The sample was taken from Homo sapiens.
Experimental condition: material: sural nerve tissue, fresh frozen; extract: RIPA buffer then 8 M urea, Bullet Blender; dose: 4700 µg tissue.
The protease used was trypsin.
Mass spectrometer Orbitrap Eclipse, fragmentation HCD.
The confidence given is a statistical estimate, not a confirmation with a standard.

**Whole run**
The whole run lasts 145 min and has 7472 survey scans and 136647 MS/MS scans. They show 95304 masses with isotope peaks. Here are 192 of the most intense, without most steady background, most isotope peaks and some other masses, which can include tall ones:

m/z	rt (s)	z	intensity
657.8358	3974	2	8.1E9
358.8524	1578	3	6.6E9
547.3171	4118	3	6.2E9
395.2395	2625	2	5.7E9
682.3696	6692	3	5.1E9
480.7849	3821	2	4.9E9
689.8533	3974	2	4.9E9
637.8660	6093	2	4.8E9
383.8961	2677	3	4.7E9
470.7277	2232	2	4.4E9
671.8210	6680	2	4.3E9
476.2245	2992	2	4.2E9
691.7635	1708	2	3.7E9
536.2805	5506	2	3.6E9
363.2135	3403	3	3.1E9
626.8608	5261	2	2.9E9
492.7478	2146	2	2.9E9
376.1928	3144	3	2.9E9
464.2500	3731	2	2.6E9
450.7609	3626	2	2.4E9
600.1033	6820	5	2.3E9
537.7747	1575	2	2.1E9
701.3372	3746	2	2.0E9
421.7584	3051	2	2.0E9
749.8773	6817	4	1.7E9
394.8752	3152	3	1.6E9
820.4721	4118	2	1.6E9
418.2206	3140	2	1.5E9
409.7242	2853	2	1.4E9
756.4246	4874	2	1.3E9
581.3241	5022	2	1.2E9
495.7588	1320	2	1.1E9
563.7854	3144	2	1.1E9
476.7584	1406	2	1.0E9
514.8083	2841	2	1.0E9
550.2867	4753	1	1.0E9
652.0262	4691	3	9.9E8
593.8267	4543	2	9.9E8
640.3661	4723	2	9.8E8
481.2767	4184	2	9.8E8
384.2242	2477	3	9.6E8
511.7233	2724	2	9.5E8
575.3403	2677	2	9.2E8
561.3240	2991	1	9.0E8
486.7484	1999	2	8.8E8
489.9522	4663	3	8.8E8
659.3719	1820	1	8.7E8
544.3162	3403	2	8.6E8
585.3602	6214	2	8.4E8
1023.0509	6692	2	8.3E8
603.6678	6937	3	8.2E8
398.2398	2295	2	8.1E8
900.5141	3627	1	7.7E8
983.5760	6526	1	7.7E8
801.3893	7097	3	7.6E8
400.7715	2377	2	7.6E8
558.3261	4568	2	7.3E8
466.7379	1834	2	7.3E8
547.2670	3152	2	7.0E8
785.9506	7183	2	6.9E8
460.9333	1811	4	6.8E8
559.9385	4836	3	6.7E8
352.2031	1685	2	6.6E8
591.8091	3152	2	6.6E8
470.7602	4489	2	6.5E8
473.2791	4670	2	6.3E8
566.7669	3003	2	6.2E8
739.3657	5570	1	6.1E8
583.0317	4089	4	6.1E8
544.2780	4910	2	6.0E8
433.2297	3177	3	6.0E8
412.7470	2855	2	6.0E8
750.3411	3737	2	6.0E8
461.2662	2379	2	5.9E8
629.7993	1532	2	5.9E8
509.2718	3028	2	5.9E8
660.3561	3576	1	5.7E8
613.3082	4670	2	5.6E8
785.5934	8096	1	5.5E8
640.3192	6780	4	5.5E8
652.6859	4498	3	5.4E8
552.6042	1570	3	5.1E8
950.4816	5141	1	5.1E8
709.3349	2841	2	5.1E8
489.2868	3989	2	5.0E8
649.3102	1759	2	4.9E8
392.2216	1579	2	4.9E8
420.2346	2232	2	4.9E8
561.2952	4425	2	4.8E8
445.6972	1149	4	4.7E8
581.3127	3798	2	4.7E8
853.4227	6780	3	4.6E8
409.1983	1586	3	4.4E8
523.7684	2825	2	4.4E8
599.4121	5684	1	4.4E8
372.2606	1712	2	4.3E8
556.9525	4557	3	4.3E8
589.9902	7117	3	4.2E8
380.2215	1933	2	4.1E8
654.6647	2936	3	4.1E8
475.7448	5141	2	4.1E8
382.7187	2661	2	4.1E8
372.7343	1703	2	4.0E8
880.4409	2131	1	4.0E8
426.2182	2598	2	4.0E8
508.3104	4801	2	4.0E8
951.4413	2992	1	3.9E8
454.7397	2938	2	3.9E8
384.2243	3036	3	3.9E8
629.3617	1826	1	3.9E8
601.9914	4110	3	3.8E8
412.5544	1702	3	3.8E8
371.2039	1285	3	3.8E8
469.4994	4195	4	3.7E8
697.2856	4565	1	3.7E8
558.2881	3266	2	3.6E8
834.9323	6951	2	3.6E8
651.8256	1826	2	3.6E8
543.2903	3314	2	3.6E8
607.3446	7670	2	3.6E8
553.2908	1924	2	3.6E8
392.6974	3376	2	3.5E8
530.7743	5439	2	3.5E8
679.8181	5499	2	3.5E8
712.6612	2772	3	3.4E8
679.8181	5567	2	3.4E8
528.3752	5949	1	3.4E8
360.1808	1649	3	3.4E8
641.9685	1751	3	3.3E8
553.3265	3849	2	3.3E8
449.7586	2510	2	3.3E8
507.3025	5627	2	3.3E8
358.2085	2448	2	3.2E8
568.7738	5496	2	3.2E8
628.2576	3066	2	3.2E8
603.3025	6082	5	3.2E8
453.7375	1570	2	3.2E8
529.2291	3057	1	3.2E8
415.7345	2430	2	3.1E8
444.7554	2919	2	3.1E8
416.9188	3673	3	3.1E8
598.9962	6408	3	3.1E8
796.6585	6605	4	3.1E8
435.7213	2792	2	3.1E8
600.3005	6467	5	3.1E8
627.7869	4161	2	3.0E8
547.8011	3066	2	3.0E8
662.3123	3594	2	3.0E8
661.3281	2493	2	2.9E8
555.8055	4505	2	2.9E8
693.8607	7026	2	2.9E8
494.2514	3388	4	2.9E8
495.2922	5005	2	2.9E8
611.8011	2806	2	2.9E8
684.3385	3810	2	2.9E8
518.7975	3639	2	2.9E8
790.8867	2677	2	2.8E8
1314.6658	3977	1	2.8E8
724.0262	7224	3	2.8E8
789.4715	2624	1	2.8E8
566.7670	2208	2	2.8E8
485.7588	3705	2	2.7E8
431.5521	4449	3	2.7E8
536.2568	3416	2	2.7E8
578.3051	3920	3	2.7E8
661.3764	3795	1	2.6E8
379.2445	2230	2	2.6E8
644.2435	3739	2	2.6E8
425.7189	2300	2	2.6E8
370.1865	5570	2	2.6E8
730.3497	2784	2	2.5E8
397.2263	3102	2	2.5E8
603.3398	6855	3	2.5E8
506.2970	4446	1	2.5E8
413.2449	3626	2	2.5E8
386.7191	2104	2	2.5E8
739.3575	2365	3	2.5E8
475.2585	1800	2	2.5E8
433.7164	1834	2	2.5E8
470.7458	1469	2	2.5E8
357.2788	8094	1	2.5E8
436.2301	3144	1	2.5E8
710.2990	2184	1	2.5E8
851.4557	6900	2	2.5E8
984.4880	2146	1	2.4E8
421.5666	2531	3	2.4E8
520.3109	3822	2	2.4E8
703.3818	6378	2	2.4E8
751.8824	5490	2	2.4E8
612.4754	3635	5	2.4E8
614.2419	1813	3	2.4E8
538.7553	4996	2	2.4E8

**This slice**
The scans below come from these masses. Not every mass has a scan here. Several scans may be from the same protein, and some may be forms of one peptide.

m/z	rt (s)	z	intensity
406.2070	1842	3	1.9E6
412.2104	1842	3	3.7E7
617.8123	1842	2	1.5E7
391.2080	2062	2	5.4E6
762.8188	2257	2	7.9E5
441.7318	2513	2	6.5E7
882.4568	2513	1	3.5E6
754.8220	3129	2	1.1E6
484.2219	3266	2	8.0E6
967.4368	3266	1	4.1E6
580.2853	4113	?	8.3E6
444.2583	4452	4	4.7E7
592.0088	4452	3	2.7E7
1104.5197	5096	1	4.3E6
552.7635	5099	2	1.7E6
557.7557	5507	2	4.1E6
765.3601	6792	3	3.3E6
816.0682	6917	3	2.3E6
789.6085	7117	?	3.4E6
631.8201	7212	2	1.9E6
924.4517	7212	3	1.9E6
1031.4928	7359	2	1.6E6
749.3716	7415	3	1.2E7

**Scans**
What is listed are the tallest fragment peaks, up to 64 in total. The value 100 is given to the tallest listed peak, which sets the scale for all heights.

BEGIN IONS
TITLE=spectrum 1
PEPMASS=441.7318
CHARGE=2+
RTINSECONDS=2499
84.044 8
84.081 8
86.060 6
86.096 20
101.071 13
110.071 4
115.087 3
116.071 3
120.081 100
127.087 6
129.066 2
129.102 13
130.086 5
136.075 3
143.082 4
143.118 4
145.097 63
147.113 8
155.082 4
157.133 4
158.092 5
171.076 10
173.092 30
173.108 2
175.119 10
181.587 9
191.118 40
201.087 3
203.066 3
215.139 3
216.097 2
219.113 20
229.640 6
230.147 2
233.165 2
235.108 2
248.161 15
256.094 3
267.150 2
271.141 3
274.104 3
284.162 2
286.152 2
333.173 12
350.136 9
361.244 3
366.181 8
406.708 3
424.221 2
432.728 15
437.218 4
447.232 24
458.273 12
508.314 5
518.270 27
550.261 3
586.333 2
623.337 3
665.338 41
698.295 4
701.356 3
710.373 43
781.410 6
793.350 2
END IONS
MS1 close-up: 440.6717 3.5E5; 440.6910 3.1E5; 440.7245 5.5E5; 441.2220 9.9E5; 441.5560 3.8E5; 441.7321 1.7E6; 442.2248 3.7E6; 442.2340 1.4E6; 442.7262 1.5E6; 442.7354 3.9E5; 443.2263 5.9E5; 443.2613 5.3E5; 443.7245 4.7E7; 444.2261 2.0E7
Peak annotations:
y1: 147.113
y2: 248.161
y3: 361.244
y4: 508.314
y5: 623.337
y6: 710.373
y7: 781.410
b2: 173.092
y1-H2O: 129.102
y1-NH3: 130.086
b2-H2O: 155.082
a2: 145.097
precursor-H2O²⁺: 432.728
SD internal: 203.066
IT internal: 215.139
ASD-H2O internal: 256.094
ASD internal: 274.104
SDF internal: 350.136
Imm-K-NH3: 84.081
Imm-L/I: 86.096
Imm-F: 120.081
Best candidate: TASDFITK
Assignment confidence: high
Also possible: none close
Probably mixed in: AFFAGSQR [z=2] - y1 175.119, b2 219.113, b3 366.181, b4 437.218, y4 447.232, y5 518.270, y6 665.338

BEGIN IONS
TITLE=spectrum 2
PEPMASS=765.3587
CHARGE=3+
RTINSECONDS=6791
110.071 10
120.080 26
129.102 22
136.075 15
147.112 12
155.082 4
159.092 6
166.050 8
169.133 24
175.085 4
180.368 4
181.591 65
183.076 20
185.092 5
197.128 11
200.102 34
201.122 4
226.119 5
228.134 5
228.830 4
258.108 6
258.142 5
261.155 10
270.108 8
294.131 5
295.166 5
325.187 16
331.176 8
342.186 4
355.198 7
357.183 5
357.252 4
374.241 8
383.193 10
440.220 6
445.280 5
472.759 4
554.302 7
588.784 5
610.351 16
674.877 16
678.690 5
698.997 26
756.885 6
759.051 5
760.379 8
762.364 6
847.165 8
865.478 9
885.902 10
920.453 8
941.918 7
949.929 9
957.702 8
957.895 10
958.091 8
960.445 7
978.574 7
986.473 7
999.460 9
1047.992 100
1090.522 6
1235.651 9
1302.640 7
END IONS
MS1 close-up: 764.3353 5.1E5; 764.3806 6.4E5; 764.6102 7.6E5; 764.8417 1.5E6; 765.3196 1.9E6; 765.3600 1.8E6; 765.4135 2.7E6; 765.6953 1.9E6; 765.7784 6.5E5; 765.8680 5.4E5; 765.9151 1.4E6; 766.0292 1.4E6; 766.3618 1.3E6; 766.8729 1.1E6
Peak annotations:
y1: 147.112
y3: 261.155
y4: 374.241
y5: 445.280
y9: 986.473
y17²⁺: 885.902
y18²⁺: 949.929
y19²⁺: 999.460
y20²⁺: 1047.992
y20³⁺: 698.997
b2: 200.102
y1-H2O: 129.102
b2-NH3: 183.076
LGG internal: 228.134
AEG internal: 258.108
PDG internal: 270.108
QPV internal: 325.187
Imm-F: 120.080
Imm-W: 159.092
Best candidate: AQPVQVAEGSEPDGFWEALGGK + a sodium ion in place of a proton (+21.982 Da) (site open)
Assignment confidence: low
Also possible: none close

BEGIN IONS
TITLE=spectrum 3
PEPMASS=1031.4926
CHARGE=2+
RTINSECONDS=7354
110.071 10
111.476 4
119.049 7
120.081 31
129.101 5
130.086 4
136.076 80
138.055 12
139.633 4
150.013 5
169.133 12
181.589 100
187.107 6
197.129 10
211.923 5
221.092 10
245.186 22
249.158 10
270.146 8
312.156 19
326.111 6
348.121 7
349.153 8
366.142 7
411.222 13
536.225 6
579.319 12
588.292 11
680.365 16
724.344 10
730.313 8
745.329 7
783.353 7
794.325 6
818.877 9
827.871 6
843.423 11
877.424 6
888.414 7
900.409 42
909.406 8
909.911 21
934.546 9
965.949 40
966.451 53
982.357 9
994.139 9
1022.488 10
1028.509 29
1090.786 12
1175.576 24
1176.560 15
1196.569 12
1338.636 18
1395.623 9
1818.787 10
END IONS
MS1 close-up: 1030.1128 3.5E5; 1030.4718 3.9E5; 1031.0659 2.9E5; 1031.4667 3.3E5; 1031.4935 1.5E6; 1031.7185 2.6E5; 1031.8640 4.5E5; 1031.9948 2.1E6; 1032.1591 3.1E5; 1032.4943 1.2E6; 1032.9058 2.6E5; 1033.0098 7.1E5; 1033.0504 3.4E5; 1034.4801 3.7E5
Peak annotations:
y2: 245.186
y7: 724.344
b2: 197.129
b4: 411.222
b6: 579.319
b7: 680.365
b8: 843.423
b10: 1028.509
b11: 1175.576
b12: 1338.636
a2: 169.133
precursor-H2O²⁺: 1022.488
PAT internal: 270.146
PVD internal: 312.156
YGQ internal: 349.153
Imm-F: 120.081
Imm-Y: 136.076
Best candidate: VPVDPATYGQFYGGDSYII
Assignment confidence: high
Also possible: none close

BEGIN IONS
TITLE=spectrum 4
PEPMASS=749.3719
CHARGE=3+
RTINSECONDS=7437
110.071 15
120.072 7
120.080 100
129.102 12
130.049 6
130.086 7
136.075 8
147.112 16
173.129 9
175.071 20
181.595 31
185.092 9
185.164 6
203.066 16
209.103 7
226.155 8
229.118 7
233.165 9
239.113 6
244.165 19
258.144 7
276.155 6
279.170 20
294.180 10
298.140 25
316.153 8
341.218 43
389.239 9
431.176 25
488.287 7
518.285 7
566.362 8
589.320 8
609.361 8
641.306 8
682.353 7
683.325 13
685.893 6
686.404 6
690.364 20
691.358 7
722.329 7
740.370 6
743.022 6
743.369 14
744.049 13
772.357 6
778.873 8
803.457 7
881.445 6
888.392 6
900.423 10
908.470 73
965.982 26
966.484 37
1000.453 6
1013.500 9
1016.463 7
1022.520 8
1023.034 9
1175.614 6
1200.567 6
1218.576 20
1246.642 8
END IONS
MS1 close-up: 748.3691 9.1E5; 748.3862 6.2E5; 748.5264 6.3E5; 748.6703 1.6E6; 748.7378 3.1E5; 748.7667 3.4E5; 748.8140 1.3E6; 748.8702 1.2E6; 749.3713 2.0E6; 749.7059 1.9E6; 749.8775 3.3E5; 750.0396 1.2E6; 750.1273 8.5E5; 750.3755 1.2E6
Peak annotations:
y1: 147.112
y2: 276.155
y3: 389.239
y4: 518.285
y5: 589.320
y6: 690.364
y7: 803.457
y10: 1175.614
y16²⁺: 908.470
y17²⁺: 965.982
y18²⁺: 1022.520
b2: 203.066
b3: 316.153
b4: 431.176
b9: 1000.453
b13²⁺: 722.329
b14²⁺: 778.873
y1-H2O: 129.102
y1-NH3: 130.086
y2-H2O: 258.144
y18-H2O²⁺: 1013.500
b3-H2O: 298.140
a2: 175.071
precursor-H2O³⁺: 743.369
PS internal: 185.092
HA internal: 209.103
LD internal: 229.118
TH internal: 239.113
PSFTHA internal: 641.306
Imm-H: 110.071
Imm-F: 120.080
y17²⁺+i: 966.484
Best candidate: DSLDPSFTHAMQLLTAEIEK
Assignment confidence: high
Also possible: none close

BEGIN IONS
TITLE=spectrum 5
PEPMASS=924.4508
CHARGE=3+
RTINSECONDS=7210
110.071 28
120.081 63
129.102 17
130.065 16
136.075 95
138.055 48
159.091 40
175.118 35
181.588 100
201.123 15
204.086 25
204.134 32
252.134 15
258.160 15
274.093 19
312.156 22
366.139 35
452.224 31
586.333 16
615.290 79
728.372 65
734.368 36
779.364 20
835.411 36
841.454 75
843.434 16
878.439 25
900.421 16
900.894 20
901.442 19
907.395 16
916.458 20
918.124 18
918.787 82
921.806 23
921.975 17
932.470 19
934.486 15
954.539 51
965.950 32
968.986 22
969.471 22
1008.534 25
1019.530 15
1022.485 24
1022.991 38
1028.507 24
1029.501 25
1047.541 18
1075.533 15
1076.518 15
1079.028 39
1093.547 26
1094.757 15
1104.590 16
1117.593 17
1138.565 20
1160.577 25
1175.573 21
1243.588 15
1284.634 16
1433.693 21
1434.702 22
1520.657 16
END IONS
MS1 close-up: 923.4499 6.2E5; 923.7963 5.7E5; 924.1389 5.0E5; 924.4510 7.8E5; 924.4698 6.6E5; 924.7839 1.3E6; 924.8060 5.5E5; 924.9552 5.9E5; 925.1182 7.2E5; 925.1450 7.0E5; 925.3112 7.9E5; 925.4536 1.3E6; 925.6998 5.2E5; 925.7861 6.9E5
Compared with scan 3, this peptide measures about 709.36 Da heavier. The peaks in common include that scan's b8, b10 and b11. Moved by the same mass: scan 3's y2 to 954.539 (y7 here), y7 to 1433.693 (y12 here).
Peak annotations:
y1: 175.118
y3: 452.224
y4: 615.290
y5: 728.372
y6: 841.454
y7: 954.539
y8: 1117.593
y12: 1433.693
b8: 843.434
b10: 1028.507
b11: 1175.573
precursor-NH3³⁺: 918.787
PVD internal: 312.156
Imm-F: 120.081
Imm-Y: 136.075
y12+i: 1434.702
Best candidate: VPVDPATYGQFYGGDSYIILYNYR
Assignment confidence: fairly high
Also possible: none close

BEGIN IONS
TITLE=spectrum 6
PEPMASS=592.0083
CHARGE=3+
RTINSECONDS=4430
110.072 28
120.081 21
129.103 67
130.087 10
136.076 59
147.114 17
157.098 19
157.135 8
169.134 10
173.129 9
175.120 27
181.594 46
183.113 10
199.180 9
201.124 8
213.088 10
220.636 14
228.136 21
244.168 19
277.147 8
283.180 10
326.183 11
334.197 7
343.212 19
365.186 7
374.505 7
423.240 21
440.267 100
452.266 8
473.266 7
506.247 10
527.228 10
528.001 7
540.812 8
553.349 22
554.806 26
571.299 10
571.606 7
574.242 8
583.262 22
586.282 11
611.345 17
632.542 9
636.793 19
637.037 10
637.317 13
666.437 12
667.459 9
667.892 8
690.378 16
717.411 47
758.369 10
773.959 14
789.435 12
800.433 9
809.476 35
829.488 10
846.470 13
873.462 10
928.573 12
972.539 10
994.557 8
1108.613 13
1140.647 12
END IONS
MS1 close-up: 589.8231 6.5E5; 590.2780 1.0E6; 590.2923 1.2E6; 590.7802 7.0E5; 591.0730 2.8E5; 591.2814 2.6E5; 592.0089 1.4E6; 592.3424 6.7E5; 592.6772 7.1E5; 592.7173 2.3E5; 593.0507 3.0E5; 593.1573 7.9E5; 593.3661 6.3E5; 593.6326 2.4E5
Peak annotations:
y1: 175.120
y3: 343.212
y4: 440.267
y4²⁺: 220.636
y5: 553.349
y6: 666.437
y7: 829.488
y8: 928.573
y10: 1140.647
y12²⁺: 717.411
y13²⁺: 773.959
y14²⁺: 809.476
b2: 157.098
b3: 228.136
b8: 846.470
b9²⁺: 473.266
b10: 1108.613
b10²⁺: 554.806
b11²⁺: 611.345
b12²⁺: 667.892
y3-NH3: 326.183
y4-NH3: 423.240
a2: 129.103
PD internal: 213.088
Imm-H: 110.072
Imm-Y: 136.076
Best candidate: GVALHRPDVYLLPPAR
Assignment confidence: high
Also possible: none close

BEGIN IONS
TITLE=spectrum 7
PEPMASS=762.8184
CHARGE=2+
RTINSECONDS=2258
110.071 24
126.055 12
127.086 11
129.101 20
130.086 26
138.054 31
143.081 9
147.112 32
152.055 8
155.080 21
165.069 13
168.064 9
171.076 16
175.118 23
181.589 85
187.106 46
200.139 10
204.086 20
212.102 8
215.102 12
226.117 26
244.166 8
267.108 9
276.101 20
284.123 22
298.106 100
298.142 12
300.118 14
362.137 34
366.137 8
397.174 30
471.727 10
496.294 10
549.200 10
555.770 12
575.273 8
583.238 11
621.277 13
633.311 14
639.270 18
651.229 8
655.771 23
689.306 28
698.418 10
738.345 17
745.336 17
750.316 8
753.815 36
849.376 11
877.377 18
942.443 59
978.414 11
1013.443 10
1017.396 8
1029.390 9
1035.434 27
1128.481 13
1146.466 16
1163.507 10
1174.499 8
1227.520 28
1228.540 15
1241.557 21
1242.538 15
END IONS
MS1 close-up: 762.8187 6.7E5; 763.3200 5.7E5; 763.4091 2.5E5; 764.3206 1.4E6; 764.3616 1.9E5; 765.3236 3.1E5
Peak annotations:
y1: 147.112
y2: 298.106
y3: 397.174
y5: 633.311
y7: 877.377
y8: 978.414
y9: 1035.434
y10: 1163.507
y11²⁺: 655.771
b2: 215.102
b3: 362.137
b9: 1029.390
b11: 1227.520
y1-H2O: 129.101
y1-NH3: 130.086
y10-NH3: 1146.466
b3-CH4SO: 298.142
a2: 187.106
precursor-H2O²⁺: 753.815
EH internal: 267.108
M[+15.9949]Q internal: 276.101
Imm-H: 110.071
Best candidate: DVM[+15.9949]QGTDEHVVC[+47.9847]K
Assignment confidence: fairly high
Also possible: none close

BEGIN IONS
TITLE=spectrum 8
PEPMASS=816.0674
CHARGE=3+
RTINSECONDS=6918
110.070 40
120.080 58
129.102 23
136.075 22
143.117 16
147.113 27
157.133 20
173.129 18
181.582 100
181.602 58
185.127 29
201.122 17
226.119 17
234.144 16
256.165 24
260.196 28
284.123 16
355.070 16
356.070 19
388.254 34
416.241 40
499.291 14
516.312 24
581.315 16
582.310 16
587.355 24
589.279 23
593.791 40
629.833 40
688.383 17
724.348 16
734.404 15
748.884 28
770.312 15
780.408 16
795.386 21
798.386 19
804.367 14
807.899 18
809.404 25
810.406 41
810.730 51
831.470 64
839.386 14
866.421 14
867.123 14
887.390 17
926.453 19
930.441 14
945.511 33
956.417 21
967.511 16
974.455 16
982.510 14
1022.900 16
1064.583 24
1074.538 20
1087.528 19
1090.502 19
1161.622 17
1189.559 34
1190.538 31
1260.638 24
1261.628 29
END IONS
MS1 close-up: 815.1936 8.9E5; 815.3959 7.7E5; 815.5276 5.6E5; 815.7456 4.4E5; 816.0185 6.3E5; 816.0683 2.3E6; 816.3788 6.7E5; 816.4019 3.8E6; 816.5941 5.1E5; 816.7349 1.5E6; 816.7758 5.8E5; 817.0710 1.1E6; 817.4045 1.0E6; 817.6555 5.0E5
Peak annotations:
y1: 147.113
y2: 260.196
y4: 388.254
y5: 516.312
y6: 587.355
y8: 831.470
y8²⁺: 416.241
y9: 945.511
y15²⁺: 780.408
b3: 284.123
b10: 887.390
y1-H2O: 129.102
y5-NH3: 499.291
b9-H2O: 770.312
b11-H2O: 956.417
Imm-F: 120.080
Best candidate: VSN[-17.0265]GAGTMSVSLVADENPFAQGALK
Assignment confidence: medium
Also possible: none close

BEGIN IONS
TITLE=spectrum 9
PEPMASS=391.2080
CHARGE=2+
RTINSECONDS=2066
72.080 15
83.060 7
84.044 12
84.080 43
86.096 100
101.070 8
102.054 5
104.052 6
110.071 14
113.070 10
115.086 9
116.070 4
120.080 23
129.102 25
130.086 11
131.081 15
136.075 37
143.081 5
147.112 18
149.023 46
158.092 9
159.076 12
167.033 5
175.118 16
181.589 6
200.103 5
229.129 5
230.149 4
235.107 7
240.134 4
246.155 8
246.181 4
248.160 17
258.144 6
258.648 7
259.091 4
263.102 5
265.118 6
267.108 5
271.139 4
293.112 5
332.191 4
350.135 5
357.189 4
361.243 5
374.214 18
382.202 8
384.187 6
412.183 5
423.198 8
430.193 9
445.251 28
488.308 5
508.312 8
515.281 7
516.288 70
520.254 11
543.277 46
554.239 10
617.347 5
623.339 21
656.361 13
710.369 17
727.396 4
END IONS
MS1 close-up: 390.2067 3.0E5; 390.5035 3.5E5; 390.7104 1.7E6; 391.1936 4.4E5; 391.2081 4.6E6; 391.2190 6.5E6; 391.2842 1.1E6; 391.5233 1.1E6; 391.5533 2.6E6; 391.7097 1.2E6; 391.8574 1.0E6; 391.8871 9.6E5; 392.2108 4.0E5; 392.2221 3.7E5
Compared with scan 1, this peptide measures about 101.05 Da lighter. Recurring here: that scan's y1, y2, y3, y4, y5 and y6.
Peak annotations:
y1: 147.112
y2: 248.160
y3: 361.243
y4: 508.312
y5: 623.339
y6: 710.369
b2: 159.076
y1-H2O: 129.102
y1-NH3: 130.086
y2-H2O: 230.149
a2: 131.081
precursor-H2O²⁺: 382.202
SDF internal: 350.135
Imm-K-NH3: 84.080
Imm-L/I: 86.096
Imm-F: 120.080
Best candidate: ASDFITK
Assignment confidence: high
Also possible: none close

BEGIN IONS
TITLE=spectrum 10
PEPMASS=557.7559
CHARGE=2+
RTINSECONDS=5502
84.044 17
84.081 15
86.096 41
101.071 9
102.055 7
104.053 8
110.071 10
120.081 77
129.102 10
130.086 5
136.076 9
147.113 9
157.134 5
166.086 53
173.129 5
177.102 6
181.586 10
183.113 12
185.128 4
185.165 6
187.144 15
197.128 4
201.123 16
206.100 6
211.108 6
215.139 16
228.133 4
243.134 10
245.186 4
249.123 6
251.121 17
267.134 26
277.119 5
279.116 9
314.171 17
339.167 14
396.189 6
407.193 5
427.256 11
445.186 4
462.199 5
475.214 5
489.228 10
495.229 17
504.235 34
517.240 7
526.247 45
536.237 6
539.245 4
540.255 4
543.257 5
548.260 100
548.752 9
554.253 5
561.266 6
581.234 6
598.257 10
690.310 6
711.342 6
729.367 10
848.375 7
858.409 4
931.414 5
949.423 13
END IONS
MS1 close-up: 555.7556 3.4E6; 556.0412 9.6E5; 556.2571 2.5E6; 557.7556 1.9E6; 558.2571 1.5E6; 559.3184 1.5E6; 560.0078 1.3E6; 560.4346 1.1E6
Peak annotations:
y1: 166.086
y2: 267.134
b5: 561.266
b6: 690.310
b8: 848.375
b9: 949.423
y2-H2O: 249.123
y4-H2O: 407.193
y5-H2O: 536.237
b2-H2O: 211.108
b3-H2O: 339.167
b4-H2O: 396.189
b5-H2O: 543.257
b9-H2O: 931.414
a1: 102.055
a2: 201.123
precursor-H2O²⁺: 548.752
QGFE internal: 462.199
Imm-E-H2O: 84.044
Imm-Q: 101.071
Imm-F: 120.081
Best candidate: EVQGFESATF
Assignment confidence: medium
Also possible: none close

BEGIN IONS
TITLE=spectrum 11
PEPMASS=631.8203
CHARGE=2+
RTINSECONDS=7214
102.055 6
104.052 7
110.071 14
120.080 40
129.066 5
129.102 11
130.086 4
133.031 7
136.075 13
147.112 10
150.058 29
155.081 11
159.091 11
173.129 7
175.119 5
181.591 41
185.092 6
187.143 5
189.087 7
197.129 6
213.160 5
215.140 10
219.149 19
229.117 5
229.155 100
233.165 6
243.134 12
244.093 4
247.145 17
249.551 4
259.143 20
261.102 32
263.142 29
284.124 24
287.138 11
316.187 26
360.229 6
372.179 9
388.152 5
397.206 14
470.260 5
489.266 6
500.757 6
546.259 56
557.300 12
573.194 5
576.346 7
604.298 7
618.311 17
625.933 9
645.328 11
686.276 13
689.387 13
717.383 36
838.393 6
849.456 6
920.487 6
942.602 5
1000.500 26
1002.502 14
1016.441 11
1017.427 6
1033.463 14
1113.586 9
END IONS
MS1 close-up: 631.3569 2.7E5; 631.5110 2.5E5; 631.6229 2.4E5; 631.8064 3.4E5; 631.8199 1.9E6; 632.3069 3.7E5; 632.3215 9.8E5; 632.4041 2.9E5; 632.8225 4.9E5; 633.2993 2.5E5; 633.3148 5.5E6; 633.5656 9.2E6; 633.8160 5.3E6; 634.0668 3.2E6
Peak annotations:
y1: 150.058
y2: 263.142
y5: 546.259
y6: 645.328
b2: 247.145
b3: 360.229
b4: 489.266
b5: 618.311
b6: 717.383
b9: 1000.500
b10: 1113.586
a2: 219.149
a6: 689.387
PGE internal: 284.124
IEE internal: 372.179
PGEL internal: 397.206
Imm-E: 102.055
Imm-M: 104.052
Imm-F: 120.080
Best candidate: FVIEEVPGELM
Assignment confidence: high
Also possible: none close

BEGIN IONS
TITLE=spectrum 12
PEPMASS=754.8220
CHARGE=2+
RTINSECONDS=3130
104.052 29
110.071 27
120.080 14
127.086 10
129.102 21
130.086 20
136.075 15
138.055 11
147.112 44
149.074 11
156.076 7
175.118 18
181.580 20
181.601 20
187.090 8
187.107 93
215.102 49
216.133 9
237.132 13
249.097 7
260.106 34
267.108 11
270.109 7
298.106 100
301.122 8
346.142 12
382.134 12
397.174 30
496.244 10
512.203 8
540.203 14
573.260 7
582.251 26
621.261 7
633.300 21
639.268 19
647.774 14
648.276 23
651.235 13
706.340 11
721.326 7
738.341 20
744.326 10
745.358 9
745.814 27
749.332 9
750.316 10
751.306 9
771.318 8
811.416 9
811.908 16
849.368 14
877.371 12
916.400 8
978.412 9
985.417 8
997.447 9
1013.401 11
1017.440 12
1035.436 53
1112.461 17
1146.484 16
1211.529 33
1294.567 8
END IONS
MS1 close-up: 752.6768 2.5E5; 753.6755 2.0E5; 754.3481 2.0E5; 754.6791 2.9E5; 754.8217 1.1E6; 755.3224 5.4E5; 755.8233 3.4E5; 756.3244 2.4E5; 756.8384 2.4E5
Relative to scan 7, this peptide measures about 15.99 Da lighter. Shared peaks include scan 7's b2, y1, y2, y3, y5, y7, y8 and y9. Shifted by that mass, divided by the ion's charge: that scan's b3 to 346.142, b9 to 1013.401, b11 to 1211.529, y11²⁺ to 647.774.
Peak annotations:
y1: 147.112
y2: 298.106
y3: 397.174
y4: 496.244
y5: 633.300
y7: 877.371
y8: 978.412
y9: 1035.436
y10²⁺: 582.251
y11²⁺: 647.774
b2: 215.102
b3: 346.142
b9: 1013.401
b10: 1112.461
b11: 1211.529
y1-H2O: 129.102
y1-NH3: 130.086
y6-H2O: 744.326
a2: 187.107
precursor-H2O²⁺: 745.814
HV internal: 237.132
EH-H2O internal: 249.097
MQ internal: 260.106
EH internal: 267.108
DEH internal: 382.134
Imm-M: 104.052
Imm-H: 110.071
Best candidate: DVMQGTDEHVVC[+47.9847]K
Assignment confidence: fairly high
Also possible: none close

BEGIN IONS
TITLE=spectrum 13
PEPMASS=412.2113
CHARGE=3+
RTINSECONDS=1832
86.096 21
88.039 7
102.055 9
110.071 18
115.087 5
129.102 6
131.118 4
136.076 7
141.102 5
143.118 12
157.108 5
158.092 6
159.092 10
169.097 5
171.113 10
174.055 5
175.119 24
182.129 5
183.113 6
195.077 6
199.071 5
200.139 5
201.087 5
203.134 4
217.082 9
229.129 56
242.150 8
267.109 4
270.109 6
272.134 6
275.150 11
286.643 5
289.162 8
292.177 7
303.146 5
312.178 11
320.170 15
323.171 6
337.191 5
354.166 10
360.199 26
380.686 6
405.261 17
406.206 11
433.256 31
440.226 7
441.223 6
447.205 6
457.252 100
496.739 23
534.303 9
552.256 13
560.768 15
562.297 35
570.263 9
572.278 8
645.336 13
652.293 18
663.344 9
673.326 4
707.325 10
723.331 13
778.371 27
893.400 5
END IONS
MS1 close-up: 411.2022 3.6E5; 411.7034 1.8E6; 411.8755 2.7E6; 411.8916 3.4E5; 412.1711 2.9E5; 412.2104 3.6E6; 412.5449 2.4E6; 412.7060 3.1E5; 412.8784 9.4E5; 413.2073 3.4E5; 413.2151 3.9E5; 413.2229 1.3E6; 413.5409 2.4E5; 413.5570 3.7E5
Peak annotations:
y1: 175.119
y2: 289.162
y3: 360.199
y4: 457.252
y4²⁺: 229.129
y5: 572.278
y5²⁺: 286.643
y6: 673.326
b2: 320.170
b3: 433.256
b4: 562.297
b5: 663.344
b6: 778.371
y1-H2O: 157.108
y1-NH3: 158.092
y2-NH3: 272.134
y4-NH3: 440.226
b2-NH3: 303.146
b5-H2O: 645.336
b5-H2O²⁺: 323.171
b6-H2O²⁺: 380.686
a2: 292.177
a3: 405.261
a4: 534.303
precursor-H2O³⁺: 406.206
PA-CO internal: 141.102
PA internal: 169.097
TD-H2O internal: 199.071
TD internal: 217.082
Imm-L/I: 86.096
Imm-D: 88.039
Imm-E: 102.055
Imm-Y: 136.076
Best candidate: RYIETDPANR
Assignment confidence: high
Also possible: none close

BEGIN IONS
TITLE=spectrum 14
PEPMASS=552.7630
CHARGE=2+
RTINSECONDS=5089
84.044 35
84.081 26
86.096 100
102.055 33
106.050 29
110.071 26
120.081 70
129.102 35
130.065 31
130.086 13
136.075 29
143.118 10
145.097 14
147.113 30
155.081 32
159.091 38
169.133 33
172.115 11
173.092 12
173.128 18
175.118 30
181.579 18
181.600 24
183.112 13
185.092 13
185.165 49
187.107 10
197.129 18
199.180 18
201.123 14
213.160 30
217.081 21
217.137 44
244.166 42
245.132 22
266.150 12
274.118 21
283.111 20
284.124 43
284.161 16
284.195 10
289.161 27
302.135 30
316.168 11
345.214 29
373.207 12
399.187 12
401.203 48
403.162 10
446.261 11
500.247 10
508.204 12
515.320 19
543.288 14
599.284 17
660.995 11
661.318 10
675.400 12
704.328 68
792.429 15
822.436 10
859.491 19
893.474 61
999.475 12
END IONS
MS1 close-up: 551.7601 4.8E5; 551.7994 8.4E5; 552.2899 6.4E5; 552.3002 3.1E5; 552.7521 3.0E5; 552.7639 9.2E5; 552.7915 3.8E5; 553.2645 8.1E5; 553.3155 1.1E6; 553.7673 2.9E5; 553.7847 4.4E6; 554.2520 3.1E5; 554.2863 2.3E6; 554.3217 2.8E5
Peak annotations:
y1: 106.050
y4: 508.204
y6: 704.328
b2: 173.092
b3: 302.135
b4: 401.203
b9: 999.475
y2-H2O: 217.081
y3-H2O: 403.162
b2-H2O: 155.081
b3-H2O: 284.124
a2: 145.097
a4: 373.207
PVS-H2O internal: 266.150
PVS internal: 284.161
PVSWE internal: 599.284
Imm-E-H2O: 84.044
Imm-E: 102.055
Imm-W: 159.091
Best candidate: ATEVPVSWES
Assignment confidence: high
Also possible: none close

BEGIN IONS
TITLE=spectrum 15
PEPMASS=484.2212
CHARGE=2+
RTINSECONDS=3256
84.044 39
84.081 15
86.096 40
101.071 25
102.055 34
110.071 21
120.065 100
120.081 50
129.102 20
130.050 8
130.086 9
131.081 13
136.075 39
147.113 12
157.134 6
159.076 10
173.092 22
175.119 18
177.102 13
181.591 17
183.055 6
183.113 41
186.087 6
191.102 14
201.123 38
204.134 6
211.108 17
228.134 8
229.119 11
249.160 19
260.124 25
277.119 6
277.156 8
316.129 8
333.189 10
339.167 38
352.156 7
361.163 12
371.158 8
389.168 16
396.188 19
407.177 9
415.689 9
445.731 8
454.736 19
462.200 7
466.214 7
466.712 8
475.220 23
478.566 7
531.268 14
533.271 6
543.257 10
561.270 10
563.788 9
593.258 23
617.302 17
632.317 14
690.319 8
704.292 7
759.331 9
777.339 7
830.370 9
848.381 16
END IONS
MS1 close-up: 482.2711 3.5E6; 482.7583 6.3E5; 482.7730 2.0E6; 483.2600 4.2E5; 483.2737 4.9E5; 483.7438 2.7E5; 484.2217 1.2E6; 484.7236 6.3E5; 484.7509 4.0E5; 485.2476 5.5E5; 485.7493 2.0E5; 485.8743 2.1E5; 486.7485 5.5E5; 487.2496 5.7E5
Peak annotations:
y1: 120.065
y2: 191.102
y4: 407.177
b2: 229.119
b5: 561.270
b6: 690.319
b7: 777.339
b8: 848.381
y2-H2O: 173.092
y3-H2O: 260.124
y4-H2O: 389.168
y6-H2O: 593.258
b2-H2O: 211.108
b3-H2O: 339.167
b4-H2O: 396.188
b5-H2O: 543.257
b7-H2O: 759.331
b8-H2O: 830.370
a1: 102.055
a2: 201.123
a5: 533.271
precursor-H2O²⁺: 475.220
SA-CO internal: 131.081
SA internal: 159.076
QG internal: 186.087
VQ internal: 228.134
FE internal: 277.119
QGFE internal: 462.200
Imm-E-H2O: 84.044
Imm-Q: 101.071
Imm-F: 120.081
Best candidate: EVQGFESAT
Assignment confidence: high
Also possible: none close

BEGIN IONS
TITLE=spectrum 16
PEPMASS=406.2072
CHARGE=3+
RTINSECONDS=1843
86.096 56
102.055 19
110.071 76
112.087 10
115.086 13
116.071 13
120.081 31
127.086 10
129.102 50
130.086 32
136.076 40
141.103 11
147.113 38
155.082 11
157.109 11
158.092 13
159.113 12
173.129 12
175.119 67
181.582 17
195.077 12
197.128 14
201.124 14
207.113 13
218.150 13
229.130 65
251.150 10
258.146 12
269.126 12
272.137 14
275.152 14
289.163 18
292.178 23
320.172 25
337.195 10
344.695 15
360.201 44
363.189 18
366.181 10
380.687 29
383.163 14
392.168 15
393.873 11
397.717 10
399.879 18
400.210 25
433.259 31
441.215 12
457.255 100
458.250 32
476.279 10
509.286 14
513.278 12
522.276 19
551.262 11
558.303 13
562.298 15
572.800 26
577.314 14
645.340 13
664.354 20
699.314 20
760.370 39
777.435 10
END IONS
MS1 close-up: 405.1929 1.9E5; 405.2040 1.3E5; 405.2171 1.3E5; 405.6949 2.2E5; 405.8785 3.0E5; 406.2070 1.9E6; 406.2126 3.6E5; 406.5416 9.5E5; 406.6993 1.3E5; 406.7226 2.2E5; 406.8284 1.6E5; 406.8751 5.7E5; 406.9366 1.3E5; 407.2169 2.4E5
Compared with scan 13, the neutral mass is about 18.01 Da lighter. Recurring here: scan 13's b2, b3, b4, y1, y2, y3, y4 and y4²⁺. Shifted by that mass: scan 13's b6 to 760.370.
Peak annotations:
y1: 175.119
y2: 289.163
y3: 360.201
y4: 457.255
y4²⁺: 229.130
b2: 320.172
b3: 433.259
b4: 562.298
b6: 760.370
b6²⁺: 380.687
y1-H2O: 157.109
y1-NH3: 158.092
y2-NH3: 272.137
y5-NH3²⁺: 269.126
b5-H2O: 645.340
a2: 292.178
precursor-H2O³⁺: 400.210
D[-18.0106]P internal: 195.077
Imm-L/I: 86.096
Imm-E: 102.055
Imm-R-NH3: 112.087
Imm-Y: 136.076
Best candidate: RYIETD[-18.0106]PANR
Assignment confidence: low
Also possible: RYIET[-18.0106]DPANR - very low
Too few site-determining ions to place the modification firmly.

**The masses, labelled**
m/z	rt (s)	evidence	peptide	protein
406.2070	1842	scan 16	RYIETD[-18.0106]PANR (site uncertain)	GSN
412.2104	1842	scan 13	RYIETDPANR	GSN
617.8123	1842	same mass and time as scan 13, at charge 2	RYIETDPANR	GSN
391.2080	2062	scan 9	ASDFITK	GSN
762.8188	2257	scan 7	DVM[+15.9949]QGTDEHVVC[+47.9847]K	IGHM
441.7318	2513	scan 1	TASDFITK	GSN
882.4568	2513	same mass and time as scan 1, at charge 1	TASDFITK	GSN
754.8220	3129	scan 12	DVMQGTDEHVVC[+47.9847]K	IGHM
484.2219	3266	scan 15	EVQGFESAT	GSN
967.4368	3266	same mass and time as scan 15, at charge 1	EVQGFESAT	GSN
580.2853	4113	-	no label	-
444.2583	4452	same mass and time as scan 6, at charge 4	GVALHRPDVYLLPPAR	IGHM (or a close relative)
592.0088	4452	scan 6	GVALHRPDVYLLPPAR	IGHM (or a close relative)
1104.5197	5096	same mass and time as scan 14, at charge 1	ATEVPVSWES	GSN
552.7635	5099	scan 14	ATEVPVSWES	GSN
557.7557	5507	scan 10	EVQGFESATF (uncertain)	GSN, if the peptide is right
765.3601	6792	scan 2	AQPVQVAEGSEPDGFWEALGGK and a sodium ion in place of a proton (+21.982 Da), position not fixed by the fragments (only a guess)	GSN, if the peptide is right
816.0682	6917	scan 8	VSN[-17.0265]GAGTMSVSLVADENPFAQGALK (uncertain)	GSN, if the peptide is right
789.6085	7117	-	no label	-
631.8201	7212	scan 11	FVIEEVPGELM	GSN
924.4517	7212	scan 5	VPVDPATYGQFYGGDSYIILYNYR	GSN
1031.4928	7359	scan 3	VPVDPATYGQFYGGDSYII	GSN
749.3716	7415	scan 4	DSLDPSFTHAMQLLTAEIEK	KHDRBS1

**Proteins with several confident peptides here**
- Scans 1, 3, 5, 9, 11, 13, 14, 15 and 16: 8 peptides of Gelsolin (GSN, P06396). These scans cover residues 148-156, 200-209, 361-368, 458-481, 679-689 and 729-738 of its 782 residues. Scans 2, 8 and 10 may belong here too.
- Scans 6, 7 and 12: 2 peptides of Immunoglobulin heavy constant mu (IGHM, P01871). These scans cover residues 77-89 and 323-338 of its 474 residues. 1 of the peptides could also come from a close relative.